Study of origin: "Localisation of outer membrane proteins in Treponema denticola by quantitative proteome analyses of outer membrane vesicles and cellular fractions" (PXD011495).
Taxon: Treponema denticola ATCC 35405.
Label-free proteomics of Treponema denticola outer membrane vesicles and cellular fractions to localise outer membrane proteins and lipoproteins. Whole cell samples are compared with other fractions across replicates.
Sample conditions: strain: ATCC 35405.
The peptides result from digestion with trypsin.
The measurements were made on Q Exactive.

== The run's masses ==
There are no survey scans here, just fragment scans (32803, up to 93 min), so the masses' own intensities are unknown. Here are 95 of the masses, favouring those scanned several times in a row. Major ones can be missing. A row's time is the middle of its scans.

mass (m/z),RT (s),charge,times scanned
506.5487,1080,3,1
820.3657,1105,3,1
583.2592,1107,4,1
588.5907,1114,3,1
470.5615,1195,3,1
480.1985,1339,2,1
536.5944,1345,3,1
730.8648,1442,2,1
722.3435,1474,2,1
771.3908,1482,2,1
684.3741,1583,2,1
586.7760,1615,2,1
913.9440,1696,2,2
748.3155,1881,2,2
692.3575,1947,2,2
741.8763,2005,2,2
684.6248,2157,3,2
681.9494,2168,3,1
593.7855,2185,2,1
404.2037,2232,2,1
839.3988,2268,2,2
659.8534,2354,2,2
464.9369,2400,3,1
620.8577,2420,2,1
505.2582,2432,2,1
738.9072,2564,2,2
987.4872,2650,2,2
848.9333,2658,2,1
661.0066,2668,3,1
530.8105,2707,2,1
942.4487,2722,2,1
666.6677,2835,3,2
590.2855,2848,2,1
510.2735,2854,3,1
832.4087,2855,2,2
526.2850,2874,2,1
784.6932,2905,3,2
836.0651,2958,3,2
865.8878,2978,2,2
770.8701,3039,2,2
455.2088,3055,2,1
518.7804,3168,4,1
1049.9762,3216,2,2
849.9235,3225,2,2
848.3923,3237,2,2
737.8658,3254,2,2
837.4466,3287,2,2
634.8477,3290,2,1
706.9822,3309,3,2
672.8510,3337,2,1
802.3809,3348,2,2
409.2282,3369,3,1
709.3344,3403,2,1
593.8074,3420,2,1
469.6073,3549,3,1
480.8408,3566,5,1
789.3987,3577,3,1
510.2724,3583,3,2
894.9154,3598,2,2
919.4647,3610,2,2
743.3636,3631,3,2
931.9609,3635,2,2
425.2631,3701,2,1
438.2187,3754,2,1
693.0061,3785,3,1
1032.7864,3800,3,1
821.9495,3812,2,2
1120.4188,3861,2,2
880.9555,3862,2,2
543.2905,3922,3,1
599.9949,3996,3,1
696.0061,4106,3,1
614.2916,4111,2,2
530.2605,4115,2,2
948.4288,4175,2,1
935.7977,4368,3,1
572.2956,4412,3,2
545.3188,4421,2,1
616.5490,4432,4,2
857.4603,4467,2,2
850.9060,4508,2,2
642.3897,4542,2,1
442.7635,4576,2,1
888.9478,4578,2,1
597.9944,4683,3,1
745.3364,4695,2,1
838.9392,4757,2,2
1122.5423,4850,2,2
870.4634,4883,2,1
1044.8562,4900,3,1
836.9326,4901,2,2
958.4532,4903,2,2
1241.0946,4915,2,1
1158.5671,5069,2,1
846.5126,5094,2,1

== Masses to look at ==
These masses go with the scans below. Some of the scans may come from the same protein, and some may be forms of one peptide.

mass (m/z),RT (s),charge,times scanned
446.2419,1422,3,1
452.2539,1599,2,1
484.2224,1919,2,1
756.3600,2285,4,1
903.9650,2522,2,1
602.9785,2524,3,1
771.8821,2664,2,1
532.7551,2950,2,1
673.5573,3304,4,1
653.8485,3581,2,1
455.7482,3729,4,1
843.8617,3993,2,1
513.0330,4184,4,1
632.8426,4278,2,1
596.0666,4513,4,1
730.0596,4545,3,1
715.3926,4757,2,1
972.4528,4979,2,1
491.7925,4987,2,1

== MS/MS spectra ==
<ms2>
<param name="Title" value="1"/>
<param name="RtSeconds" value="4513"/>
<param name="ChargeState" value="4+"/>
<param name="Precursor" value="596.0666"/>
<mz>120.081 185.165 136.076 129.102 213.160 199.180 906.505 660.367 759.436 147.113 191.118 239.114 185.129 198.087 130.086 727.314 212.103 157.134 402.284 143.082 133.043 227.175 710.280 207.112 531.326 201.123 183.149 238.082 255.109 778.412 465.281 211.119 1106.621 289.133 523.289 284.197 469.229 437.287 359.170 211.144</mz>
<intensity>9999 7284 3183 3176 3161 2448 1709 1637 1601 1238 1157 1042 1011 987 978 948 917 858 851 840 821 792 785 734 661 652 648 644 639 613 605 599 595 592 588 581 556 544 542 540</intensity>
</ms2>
Peptide call: VLAAC[Carbamidomethyl]KPLEEYSLFVEEVRK at M+1 [high]
Fragment ions: 120.08 [Imm-F] | 129.10 [y1-H2O] | 130.09 [y1-NH3] | 133.04 [Imm-C(cam)] | 136.08 [Imm-Y] | 143.08 [internal AA] | 147.11 [y1] | 157.13 [internal LA-CO] | 183.15 [internal PL-CO] | 185.13 [internal LA] | 185.17 [a2] | 201.12 [internal SL] | 211.14 [internal PL] | 213.16 [b2] | 284.20 [b3] | 289.13 [internal C[Carbamidomethyl]K] | 402.28 [y3] | 469.23 [internal PLEE] | 531.33 [y4] | 660.37 [y5] | 759.44 [y6] | 906.51 [y7] | 1106.62 [y9]

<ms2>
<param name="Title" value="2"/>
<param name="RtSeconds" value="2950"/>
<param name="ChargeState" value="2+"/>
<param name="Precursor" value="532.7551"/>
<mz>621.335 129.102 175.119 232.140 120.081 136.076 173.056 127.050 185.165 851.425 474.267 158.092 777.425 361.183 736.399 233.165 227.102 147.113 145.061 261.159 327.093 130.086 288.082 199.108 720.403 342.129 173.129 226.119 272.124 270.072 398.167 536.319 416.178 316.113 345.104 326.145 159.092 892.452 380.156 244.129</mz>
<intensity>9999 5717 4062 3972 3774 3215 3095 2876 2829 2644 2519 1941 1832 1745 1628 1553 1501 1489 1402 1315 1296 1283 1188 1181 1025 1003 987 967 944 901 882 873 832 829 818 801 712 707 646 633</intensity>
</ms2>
Peptide call: GDDGVFLEGR [very high]
Fragment ions: 120.08 [Imm-F] | 145.06 [a2] | 158.09 [y1-NH3] | 173.06 [b2] | 175.12 [y1] | 232.14 [y2] | 233.17 [internal FL-CO] | 261.16 [internal FL] | 270.07 [b3-H2O] | 272.12 [internal DGV] | 288.08 [b3] | 327.09 [b4-H2O] | 345.10 [b4] | 361.18 [y3] | 474.27 [y4] | 621.34 [y5] | 720.40 [y6] | 777.43 [y7] | 892.45 [y8]

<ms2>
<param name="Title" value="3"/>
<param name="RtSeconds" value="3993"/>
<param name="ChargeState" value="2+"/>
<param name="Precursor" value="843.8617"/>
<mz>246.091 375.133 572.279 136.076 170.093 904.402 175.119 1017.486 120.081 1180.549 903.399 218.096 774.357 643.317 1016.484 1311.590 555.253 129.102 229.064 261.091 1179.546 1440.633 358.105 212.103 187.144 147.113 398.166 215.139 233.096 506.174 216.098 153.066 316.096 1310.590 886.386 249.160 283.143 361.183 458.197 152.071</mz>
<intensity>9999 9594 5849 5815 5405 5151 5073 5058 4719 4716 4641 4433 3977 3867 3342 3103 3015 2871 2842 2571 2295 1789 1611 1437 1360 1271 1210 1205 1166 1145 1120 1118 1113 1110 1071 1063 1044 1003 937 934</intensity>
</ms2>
Peptide call: NMEMYIEMAPNGER at M+2 [very high]
Fragment ions: 136.08 [Imm-Y] | 175.12 [y1] | 212.10 [internal PN] | 218.10 [a2] | 229.06 [b2-NH3] | 233.10 [internal ME-CO] | 246.09 [b2] | 261.09 [internal ME] | 358.11 [b3-NH3] | 361.18 [y3] | 375.13 [b3] | 398.17 [internal PNGE] | 458.20 [y4-NH3] | 506.17 [b4] | 555.25 [y5-NH3] | 572.28 [y5] | 643.32 [y6] | 774.36 [y7] | 903.40 [y8] | 904.40 [y8 13C] | 1016.48 [y9] | 1017.49 [y9 13C] | 1179.55 [y10] | 1180.55 [y10 13C] | 1310.59 [y11] | 1311.59 [y11 13C]

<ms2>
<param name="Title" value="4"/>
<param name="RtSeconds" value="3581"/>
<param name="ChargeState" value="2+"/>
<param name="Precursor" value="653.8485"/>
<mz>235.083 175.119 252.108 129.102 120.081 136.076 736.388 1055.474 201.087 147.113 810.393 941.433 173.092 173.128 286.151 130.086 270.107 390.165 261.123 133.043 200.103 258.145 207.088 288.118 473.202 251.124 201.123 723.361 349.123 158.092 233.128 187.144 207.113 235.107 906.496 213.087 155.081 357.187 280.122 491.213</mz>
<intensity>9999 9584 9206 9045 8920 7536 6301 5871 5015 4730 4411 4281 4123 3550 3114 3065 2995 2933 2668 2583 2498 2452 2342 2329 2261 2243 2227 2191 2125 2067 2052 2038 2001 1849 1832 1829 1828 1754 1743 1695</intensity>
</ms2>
Peptide call: AESLGLPYETVK [high]
Fragment ions: 129.10 [y1-H2O] | 130.09 [y1-NH3] | 136.08 [Imm-Y] | 147.11 [y1] | 173.09 [a2] | 201.09 [b2] | 258.15 [internal SLG] | 270.11 [b3-H2O] | 288.12 [b3] | 390.17 [internal PYE] | 491.21 [internal PYET] | 736.39 [y6] | 906.50 [y8]

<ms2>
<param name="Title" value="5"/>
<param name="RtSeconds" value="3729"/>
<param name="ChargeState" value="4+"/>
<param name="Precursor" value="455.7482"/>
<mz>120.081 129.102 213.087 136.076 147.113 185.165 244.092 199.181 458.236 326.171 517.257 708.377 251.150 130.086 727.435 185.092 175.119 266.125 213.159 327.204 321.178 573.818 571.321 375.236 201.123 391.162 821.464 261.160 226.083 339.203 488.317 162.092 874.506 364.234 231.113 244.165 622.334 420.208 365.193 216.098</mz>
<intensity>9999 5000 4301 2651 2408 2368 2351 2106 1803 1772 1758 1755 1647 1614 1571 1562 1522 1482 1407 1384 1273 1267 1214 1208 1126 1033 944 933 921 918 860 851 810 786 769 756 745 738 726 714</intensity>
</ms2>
Peptide call: VINEFAPDIIHLHSSK [very high]
Fragment ions: 120.08 [Imm-F] | 129.10 [y1-H2O] | 130.09 [y1-NH3] | 147.11 [y1] | 185.17 [a2] | 213.16 [b2] | 321.18 [y3] | 326.17 [internal PDI] | 327.20 [b3] | 364.23 [internal IIH] | 391.16 [internal NEF] | 458.24 [y4] | 571.32 [y5] | 573.82 [y10++] | 708.38 [y6] | 821.46 [y7]

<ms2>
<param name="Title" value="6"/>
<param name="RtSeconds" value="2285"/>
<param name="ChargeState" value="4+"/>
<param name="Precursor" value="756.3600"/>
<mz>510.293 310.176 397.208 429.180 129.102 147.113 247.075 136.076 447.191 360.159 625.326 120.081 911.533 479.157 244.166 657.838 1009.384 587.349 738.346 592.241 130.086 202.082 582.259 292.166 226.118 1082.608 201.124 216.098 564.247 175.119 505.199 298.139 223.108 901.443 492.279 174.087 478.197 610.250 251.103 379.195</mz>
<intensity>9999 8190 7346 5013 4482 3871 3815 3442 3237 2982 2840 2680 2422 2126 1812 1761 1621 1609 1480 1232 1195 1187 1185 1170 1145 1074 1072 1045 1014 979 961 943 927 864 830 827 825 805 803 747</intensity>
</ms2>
Peptide call: no reliable match

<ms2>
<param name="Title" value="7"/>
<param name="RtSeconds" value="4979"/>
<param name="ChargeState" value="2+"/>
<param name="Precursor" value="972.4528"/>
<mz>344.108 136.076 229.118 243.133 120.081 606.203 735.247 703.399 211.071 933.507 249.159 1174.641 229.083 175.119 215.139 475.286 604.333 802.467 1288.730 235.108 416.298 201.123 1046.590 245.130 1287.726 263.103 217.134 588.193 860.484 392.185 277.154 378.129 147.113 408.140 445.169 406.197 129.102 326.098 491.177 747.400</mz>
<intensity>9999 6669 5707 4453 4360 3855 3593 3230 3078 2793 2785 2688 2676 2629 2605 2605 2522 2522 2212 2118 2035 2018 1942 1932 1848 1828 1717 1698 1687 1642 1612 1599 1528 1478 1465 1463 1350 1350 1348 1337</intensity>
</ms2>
Peptide call: no confident match

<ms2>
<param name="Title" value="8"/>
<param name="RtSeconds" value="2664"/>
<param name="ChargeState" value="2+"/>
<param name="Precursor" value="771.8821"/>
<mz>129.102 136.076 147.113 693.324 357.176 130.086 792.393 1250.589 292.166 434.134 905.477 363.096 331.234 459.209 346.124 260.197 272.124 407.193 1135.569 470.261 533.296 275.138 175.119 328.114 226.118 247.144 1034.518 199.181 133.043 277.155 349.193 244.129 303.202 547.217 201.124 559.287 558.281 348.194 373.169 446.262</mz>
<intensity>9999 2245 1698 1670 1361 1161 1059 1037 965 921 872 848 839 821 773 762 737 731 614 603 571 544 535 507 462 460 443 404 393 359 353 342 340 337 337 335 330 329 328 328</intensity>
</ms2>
Peptide call: YKDTELVC[Carbamidomethyl]SDALK at M+1 [very high]
Fragment ions: 129.10 [y1-H2O] | 130.09 [y1-NH3] | 133.04 [Imm-C(cam)] | 136.08 [Imm-Y] | 147.11 [y1] | 244.13 [internal KD] | 260.20 [y2] | 275.14 [b2-NH3] | 292.17 [b2] | 328.11 [internal DTE-H2O] | 331.23 [y3] | 346.12 [internal DTE] | 363.10 [internal C[Carbamidomethyl]SD] | 407.19 [b3] | 434.13 [internal C[Carbamidomethyl]SDA] | 446.26 [y4] | 459.21 [internal DTEL] | 533.30 [y5] | 559.29 [y10-H2O++] | 693.32 [y6] | 792.39 [y7] | 905.48 [y8] | 1034.52 [y9] | 1135.57 [y10] | 1250.59 [y11]

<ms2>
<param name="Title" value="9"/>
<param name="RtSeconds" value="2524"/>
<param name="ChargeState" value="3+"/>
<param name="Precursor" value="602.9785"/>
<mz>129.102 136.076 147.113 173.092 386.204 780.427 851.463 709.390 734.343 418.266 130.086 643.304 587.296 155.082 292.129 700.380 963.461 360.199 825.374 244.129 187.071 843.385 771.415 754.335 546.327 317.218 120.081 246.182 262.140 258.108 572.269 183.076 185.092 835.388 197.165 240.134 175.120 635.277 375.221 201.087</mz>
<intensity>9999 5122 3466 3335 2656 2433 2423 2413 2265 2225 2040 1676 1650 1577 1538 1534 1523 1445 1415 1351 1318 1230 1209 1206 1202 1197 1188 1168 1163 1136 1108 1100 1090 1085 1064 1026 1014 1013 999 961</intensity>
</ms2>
Peptide call: EAAGEKEGAIAAYQTAVK [very high]
Fragment ions: 129.10 [y1-H2O] | 130.09 [y1-NH3] | 136.08 [Imm-Y] | 147.11 [y1] | 173.09 [a2] | 183.08 [b2-H2O] | 187.07 [internal GE] | 201.09 [b2] | 244.13 [a3] | 246.18 [y2] | 258.11 [internal AGE] | 292.13 [internal YQ] | 317.22 [y3] | 386.20 [internal AGEK] | 418.27 [y4] | 546.33 [y5] | 709.39 [y6] | 754.34 [b8-H2O] | 780.43 [y7] | 825.37 [b9-H2O] | 843.39 [b9] | 851.46 [y8]

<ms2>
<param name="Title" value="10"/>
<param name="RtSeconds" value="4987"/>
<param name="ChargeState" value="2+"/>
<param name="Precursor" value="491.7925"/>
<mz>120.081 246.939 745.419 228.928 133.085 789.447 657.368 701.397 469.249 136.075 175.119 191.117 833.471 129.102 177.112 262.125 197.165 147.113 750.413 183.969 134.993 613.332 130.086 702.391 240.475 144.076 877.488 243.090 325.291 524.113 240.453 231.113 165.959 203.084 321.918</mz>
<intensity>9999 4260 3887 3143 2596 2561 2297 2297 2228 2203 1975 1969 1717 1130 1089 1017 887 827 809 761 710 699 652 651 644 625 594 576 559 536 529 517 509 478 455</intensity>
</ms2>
Peptide call: unassigned

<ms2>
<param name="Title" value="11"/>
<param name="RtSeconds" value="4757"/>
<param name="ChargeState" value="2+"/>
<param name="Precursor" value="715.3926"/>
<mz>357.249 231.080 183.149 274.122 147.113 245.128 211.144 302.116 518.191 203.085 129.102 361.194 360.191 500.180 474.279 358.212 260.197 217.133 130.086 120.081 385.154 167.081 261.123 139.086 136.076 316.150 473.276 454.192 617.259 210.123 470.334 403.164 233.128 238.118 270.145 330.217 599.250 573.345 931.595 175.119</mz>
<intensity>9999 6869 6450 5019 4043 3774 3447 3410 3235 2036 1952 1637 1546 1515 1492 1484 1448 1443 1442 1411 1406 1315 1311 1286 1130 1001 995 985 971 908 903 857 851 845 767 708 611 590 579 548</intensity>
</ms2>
Peptide call: none found

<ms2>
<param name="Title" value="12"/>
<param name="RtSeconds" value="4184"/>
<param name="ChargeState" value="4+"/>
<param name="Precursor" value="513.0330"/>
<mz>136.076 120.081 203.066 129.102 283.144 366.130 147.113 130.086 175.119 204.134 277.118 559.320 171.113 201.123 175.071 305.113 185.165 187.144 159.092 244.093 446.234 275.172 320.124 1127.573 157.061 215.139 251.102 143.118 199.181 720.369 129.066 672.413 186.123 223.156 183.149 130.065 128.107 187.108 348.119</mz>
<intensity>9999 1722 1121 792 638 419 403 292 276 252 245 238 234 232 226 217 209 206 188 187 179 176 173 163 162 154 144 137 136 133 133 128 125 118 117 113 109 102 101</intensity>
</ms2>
Peptide call: LGADITEGRDVLHIIGNAGK [high]
Fragment ions: 129.10 [y1-H2O] | 130.09 [y1-NH3] | 143.12 [a2] | 147.11 [y1] | 171.11 [b2] | 186.12 [y2-H2O] | 187.11 [y2-NH3] | 204.13 [y2] | 275.17 [y3] | 446.23 [y5] | 559.32 [y6] | 1127.57 [b11]

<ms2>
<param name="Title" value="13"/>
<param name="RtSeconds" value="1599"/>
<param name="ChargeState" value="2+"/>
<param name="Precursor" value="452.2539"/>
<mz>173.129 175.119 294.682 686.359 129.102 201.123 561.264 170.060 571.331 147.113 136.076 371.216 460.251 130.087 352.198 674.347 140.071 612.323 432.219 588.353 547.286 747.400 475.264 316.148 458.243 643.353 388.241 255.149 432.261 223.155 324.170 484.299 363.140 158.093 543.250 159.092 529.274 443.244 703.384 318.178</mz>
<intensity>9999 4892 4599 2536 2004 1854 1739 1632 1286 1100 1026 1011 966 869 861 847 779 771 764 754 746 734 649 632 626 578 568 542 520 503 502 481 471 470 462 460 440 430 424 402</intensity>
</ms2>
Peptide call: SLDSIGRR [high]
Fragment ions: 158.09 [y1-NH3] | 173.13 [a2] | 175.12 [y1] | 201.12 [b2] | 294.68 [y5++] | 316.15 [b3] | 352.20 [y6++] | 371.22 [y3-NH3] | 388.24 [y3] | 443.24 [precursor-H2O++] | 484.30 [y4-NH3] | 571.33 [y5-NH3] | 588.35 [y5] | 686.36 [y6-NH3] | 703.38 [y6]

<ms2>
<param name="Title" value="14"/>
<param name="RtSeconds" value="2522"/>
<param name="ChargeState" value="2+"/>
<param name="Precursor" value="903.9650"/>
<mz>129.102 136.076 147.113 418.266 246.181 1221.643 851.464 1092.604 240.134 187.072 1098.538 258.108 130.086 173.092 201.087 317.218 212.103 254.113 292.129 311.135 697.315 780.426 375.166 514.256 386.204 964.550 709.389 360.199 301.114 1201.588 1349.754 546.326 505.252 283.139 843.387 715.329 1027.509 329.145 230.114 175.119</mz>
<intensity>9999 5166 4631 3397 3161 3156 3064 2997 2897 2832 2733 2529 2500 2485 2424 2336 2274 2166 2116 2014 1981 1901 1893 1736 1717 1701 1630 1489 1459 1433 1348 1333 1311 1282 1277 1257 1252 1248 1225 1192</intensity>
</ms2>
The same neutral mass as scan 9, at another charge and at about the same time. Recurring here: scan 9's y1, y2, y3, y4, y5, y6, y7 and y8.
Peptide call: EAAGEKEGAIAAYQTAVK [very high]
Fragment ions: 129.10 [y1-H2O] | 130.09 [y1-NH3] | 136.08 [Imm-Y] | 147.11 [y1] | 173.09 [a2] | 187.07 [internal GE] | 201.09 [b2] | 212.10 [internal QT-H2O] | 230.11 [internal QT] | 246.18 [y2] | 254.11 [b3-H2O] | 258.11 [internal AGE] | 292.13 [internal YQ] | 311.14 [b4-H2O] | 317.22 [y3] | 329.15 [b4] | 386.20 [internal AGEK] | 418.27 [y4] | 505.25 [b11-H2O++] | 514.26 [b11++] | 546.33 [y5] | 697.32 [b7-H2O] | 709.39 [y6] | 715.33 [b7] | 780.43 [y7] | 843.39 [b9] | 851.46 [y8] | 964.55 [y9] | 1027.51 [b11] | 1092.60 [y11] | 1098.54 [b12] | 1221.64 [y12] | 1349.75 [y13]

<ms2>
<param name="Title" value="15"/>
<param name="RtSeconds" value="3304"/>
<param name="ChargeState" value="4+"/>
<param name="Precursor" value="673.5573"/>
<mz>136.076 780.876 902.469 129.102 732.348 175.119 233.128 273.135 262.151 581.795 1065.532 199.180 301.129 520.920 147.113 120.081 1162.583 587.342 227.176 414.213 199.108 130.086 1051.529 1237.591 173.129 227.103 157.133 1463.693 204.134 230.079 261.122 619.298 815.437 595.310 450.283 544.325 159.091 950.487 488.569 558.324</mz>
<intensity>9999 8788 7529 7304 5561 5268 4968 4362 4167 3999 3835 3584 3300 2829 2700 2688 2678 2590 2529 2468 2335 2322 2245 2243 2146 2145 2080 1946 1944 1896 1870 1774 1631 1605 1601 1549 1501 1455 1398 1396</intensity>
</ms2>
Peptide call: NWIENNDSSAPPEGETSFEHFKR [high]
Fragment ions: 120.08 [Imm-F] | 159.09 [Imm-W] | 175.12 [y1] | 199.11 [internal PE-CO] | 227.10 [internal PE] | 230.08 [internal ND] | 273.14 [a2] | 301.13 [b2] | 414.21 [b3] | 450.28 [y3] | 488.57 [y12+++] | 520.92 [y13+++] | 587.34 [y4] | 619.30 [y10++] | 732.35 [y12++] | 780.88 [y13++] | 950.49 [y7] | 1051.53 [y8] | 1237.59 [y10] | 1463.69 [y12]

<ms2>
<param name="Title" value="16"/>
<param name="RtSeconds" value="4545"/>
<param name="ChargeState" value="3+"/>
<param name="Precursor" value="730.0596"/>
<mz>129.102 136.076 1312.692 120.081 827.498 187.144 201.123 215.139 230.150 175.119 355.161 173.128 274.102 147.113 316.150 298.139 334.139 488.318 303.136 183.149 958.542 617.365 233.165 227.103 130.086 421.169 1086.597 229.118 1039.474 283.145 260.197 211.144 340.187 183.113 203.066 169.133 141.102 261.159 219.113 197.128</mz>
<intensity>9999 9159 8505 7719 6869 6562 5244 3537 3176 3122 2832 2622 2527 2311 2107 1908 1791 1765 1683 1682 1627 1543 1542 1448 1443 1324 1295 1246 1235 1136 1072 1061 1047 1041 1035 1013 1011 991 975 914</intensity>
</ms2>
Peptide call: LSDAFITKPEQMPLELTVR [very high]
Fragment ions: 120.08 [Imm-F] | 173.13 [a2] | 175.12 [y1] | 183.11 [b2-H2O] | 183.15 [internal PL-CO] | 187.14 [internal IT-CO] | 197.13 [internal IT-H2O] | 201.12 [b2] | 203.07 [internal SD] | 211.14 [internal PL] | 215.14 [internal IT] | 219.11 [internal AF] | 227.10 [internal PE] | 230.15 [internal TK] | 233.17 [internal FI-CO] | 261.16 [internal FI] | 274.10 [internal SDA] | 298.14 [b3-H2O] | 316.15 [b3] | 334.14 [internal DAF] | 340.19 [internal PLE] | 355.16 [internal PEQ] | 421.17 [internal SDAF] | 488.32 [y4] | 617.37 [y5] | 827.50 [y7] | 958.54 [y8] | 1086.60 [y9] | 1312.69 [y11]

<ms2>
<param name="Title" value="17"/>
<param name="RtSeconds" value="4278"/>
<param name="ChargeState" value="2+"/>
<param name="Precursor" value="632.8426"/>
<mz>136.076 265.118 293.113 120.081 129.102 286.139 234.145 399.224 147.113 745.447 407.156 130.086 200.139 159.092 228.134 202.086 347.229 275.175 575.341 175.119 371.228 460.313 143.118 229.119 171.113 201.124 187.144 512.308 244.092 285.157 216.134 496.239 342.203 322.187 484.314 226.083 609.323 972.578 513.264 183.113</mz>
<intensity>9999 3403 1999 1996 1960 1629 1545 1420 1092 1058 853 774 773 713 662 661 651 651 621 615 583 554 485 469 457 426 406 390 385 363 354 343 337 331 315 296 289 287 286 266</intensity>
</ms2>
Peptide call: YENLGIDLISK [very high]
Fragment ions: 129.10 [y1-H2O] | 130.09 [y1-NH3] | 136.08 [Imm-Y] | 143.12 [internal LG-CO] | 147.11 [y1] | 171.11 [internal LG] | 183.11 [internal IS-H2O] | 200.14 [internal NL-CO] | 201.12 [internal IS] | 216.13 [y2-H2O] | 226.08 [internal EN-H2O] | 228.13 [internal NL] | 229.12 [internal ID] | 234.15 [y2] | 244.09 [internal EN] | 265.12 [a2] | 285.16 [internal NLG] | 286.14 [internal GID] | 293.11 [b2] | 342.20 [internal IDL] | 347.23 [y3] | 399.22 [internal LGID] | 407.16 [b3] | 460.31 [y4] | 575.34 [y5] | 745.45 [y7] | 972.58 [y9]

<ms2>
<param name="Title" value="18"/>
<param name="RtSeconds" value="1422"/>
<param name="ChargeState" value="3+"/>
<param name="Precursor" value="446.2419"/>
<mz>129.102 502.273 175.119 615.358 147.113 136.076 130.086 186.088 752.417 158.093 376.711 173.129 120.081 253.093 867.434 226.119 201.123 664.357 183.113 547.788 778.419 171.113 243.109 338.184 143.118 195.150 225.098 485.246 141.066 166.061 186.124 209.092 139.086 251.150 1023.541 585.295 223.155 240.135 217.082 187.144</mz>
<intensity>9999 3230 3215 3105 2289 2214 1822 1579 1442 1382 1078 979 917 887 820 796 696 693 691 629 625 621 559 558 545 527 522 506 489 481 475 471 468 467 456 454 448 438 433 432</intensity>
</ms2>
Peptide call: unidentified

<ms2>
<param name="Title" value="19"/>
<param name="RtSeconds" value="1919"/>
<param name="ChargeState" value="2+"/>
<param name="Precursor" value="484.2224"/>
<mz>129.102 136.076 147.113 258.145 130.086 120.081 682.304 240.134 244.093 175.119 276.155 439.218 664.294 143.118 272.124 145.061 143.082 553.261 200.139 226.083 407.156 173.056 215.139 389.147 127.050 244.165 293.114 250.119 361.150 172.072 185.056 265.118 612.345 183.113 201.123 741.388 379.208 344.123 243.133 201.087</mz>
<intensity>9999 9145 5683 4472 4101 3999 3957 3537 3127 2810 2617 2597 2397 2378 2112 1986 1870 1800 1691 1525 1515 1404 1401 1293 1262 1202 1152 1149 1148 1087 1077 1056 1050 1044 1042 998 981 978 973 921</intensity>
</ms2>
Peptide call: DGIENYEK [very high]
Fragment ions: 129.10 [y1-H2O] | 130.09 [y1-NH3] | 136.08 [Imm-Y] | 145.06 [a2] | 147.11 [y1] | 173.06 [b2] | 215.14 [internal IE-CO] | 226.08 [internal EN-H2O] | 243.13 [internal IE] | 244.09 [internal EN] | 258.15 [a3] | 265.12 [internal YE-CO] | 276.16 [y2] | 293.11 [internal YE] | 389.15 [internal ENY-H2O] | 407.16 [internal ENY] | 439.22 [y3] | 553.26 [y4] | 664.29 [y5-H2O] | 682.30 [y5]

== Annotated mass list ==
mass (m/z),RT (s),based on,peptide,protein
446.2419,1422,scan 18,not assigned,-
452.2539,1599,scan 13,SLDSIGRR,TPR domain protein (Q73N69)
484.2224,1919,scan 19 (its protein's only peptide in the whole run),DGIENYEK,Uncharacterized protein (Q73MF4) (rests on one peptide)
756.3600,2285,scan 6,not assigned,-
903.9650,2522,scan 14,EAAGEKEGAIAAYQTAVK,TPR domain protein (Q73N69)
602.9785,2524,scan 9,EAAGEKEGAIAAYQTAVK,TPR domain protein (Q73N69)
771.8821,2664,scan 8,YKDTELVC[Carbamidomethyl]SDALK at M+1,TPR domain protein (Q73N69)
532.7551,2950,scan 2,GDDGVFLEGR,Sulfatase-modifying factor enzyme-like domain-containing protein (Q73KS2)
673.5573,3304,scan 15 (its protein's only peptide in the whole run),NWIENNDSSAPPEGETSFEHFKR,Phosphoglycerate mutase family protein (Q73K38) (rests on one peptide)
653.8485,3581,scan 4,AESLGLPYETVK,Sulfatase-modifying factor enzyme-like domain-containing protein (Q73KS2)
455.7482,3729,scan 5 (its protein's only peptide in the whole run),VINEFAPDIIHLHSSK,"Glycosyl transferase, group 1 family protein (Q73MR9) (rests on one peptide)"
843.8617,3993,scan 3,NMEMYIEMAPNGER at M+2,TPR domain protein (Q73N69)
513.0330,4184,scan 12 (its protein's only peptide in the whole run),LGADITEGRDVLHIIGNAGK,aroA (rests on one peptide)
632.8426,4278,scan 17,YENLGIDLISK,Transposase (putative) YhgA-like domain-containing protein (Q73P24)
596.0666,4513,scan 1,VLAAC[Carbamidomethyl]KPLEEYSLFVEEVRK at M+1,Transposase (putative) YhgA-like domain-containing protein (Q73P24)
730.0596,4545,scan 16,LSDAFITKPEQMPLELTVR,Transposase (putative) YhgA-like domain-containing protein (Q73P24)
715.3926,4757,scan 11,not assigned,-
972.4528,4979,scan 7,not assigned,-
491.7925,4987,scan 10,not assigned,-

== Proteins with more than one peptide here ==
- Scans 1, 16 and 17: 3 peptides of Transposase (putative) YhgA-like domain-containing protein (TDE_0975, Q73P24). These scans cover residues 136-154, 166-185 and 270-280 of its 292 residues.
- Scans 2 and 4: 2 peptides of Sulfatase-modifying factor enzyme-like domain-containing protein (TDE_2145, Q73KS2). These scans cover residues 71-80 and 145-156 of its 366 residues.
- Scans 3, 8, 9, 13 and 14: 4 peptides of TPR domain protein (TDE_1286, Q73N69). These scans cover residues 45-52, 93-105, 132-145 and 192-209 of its 226 residues.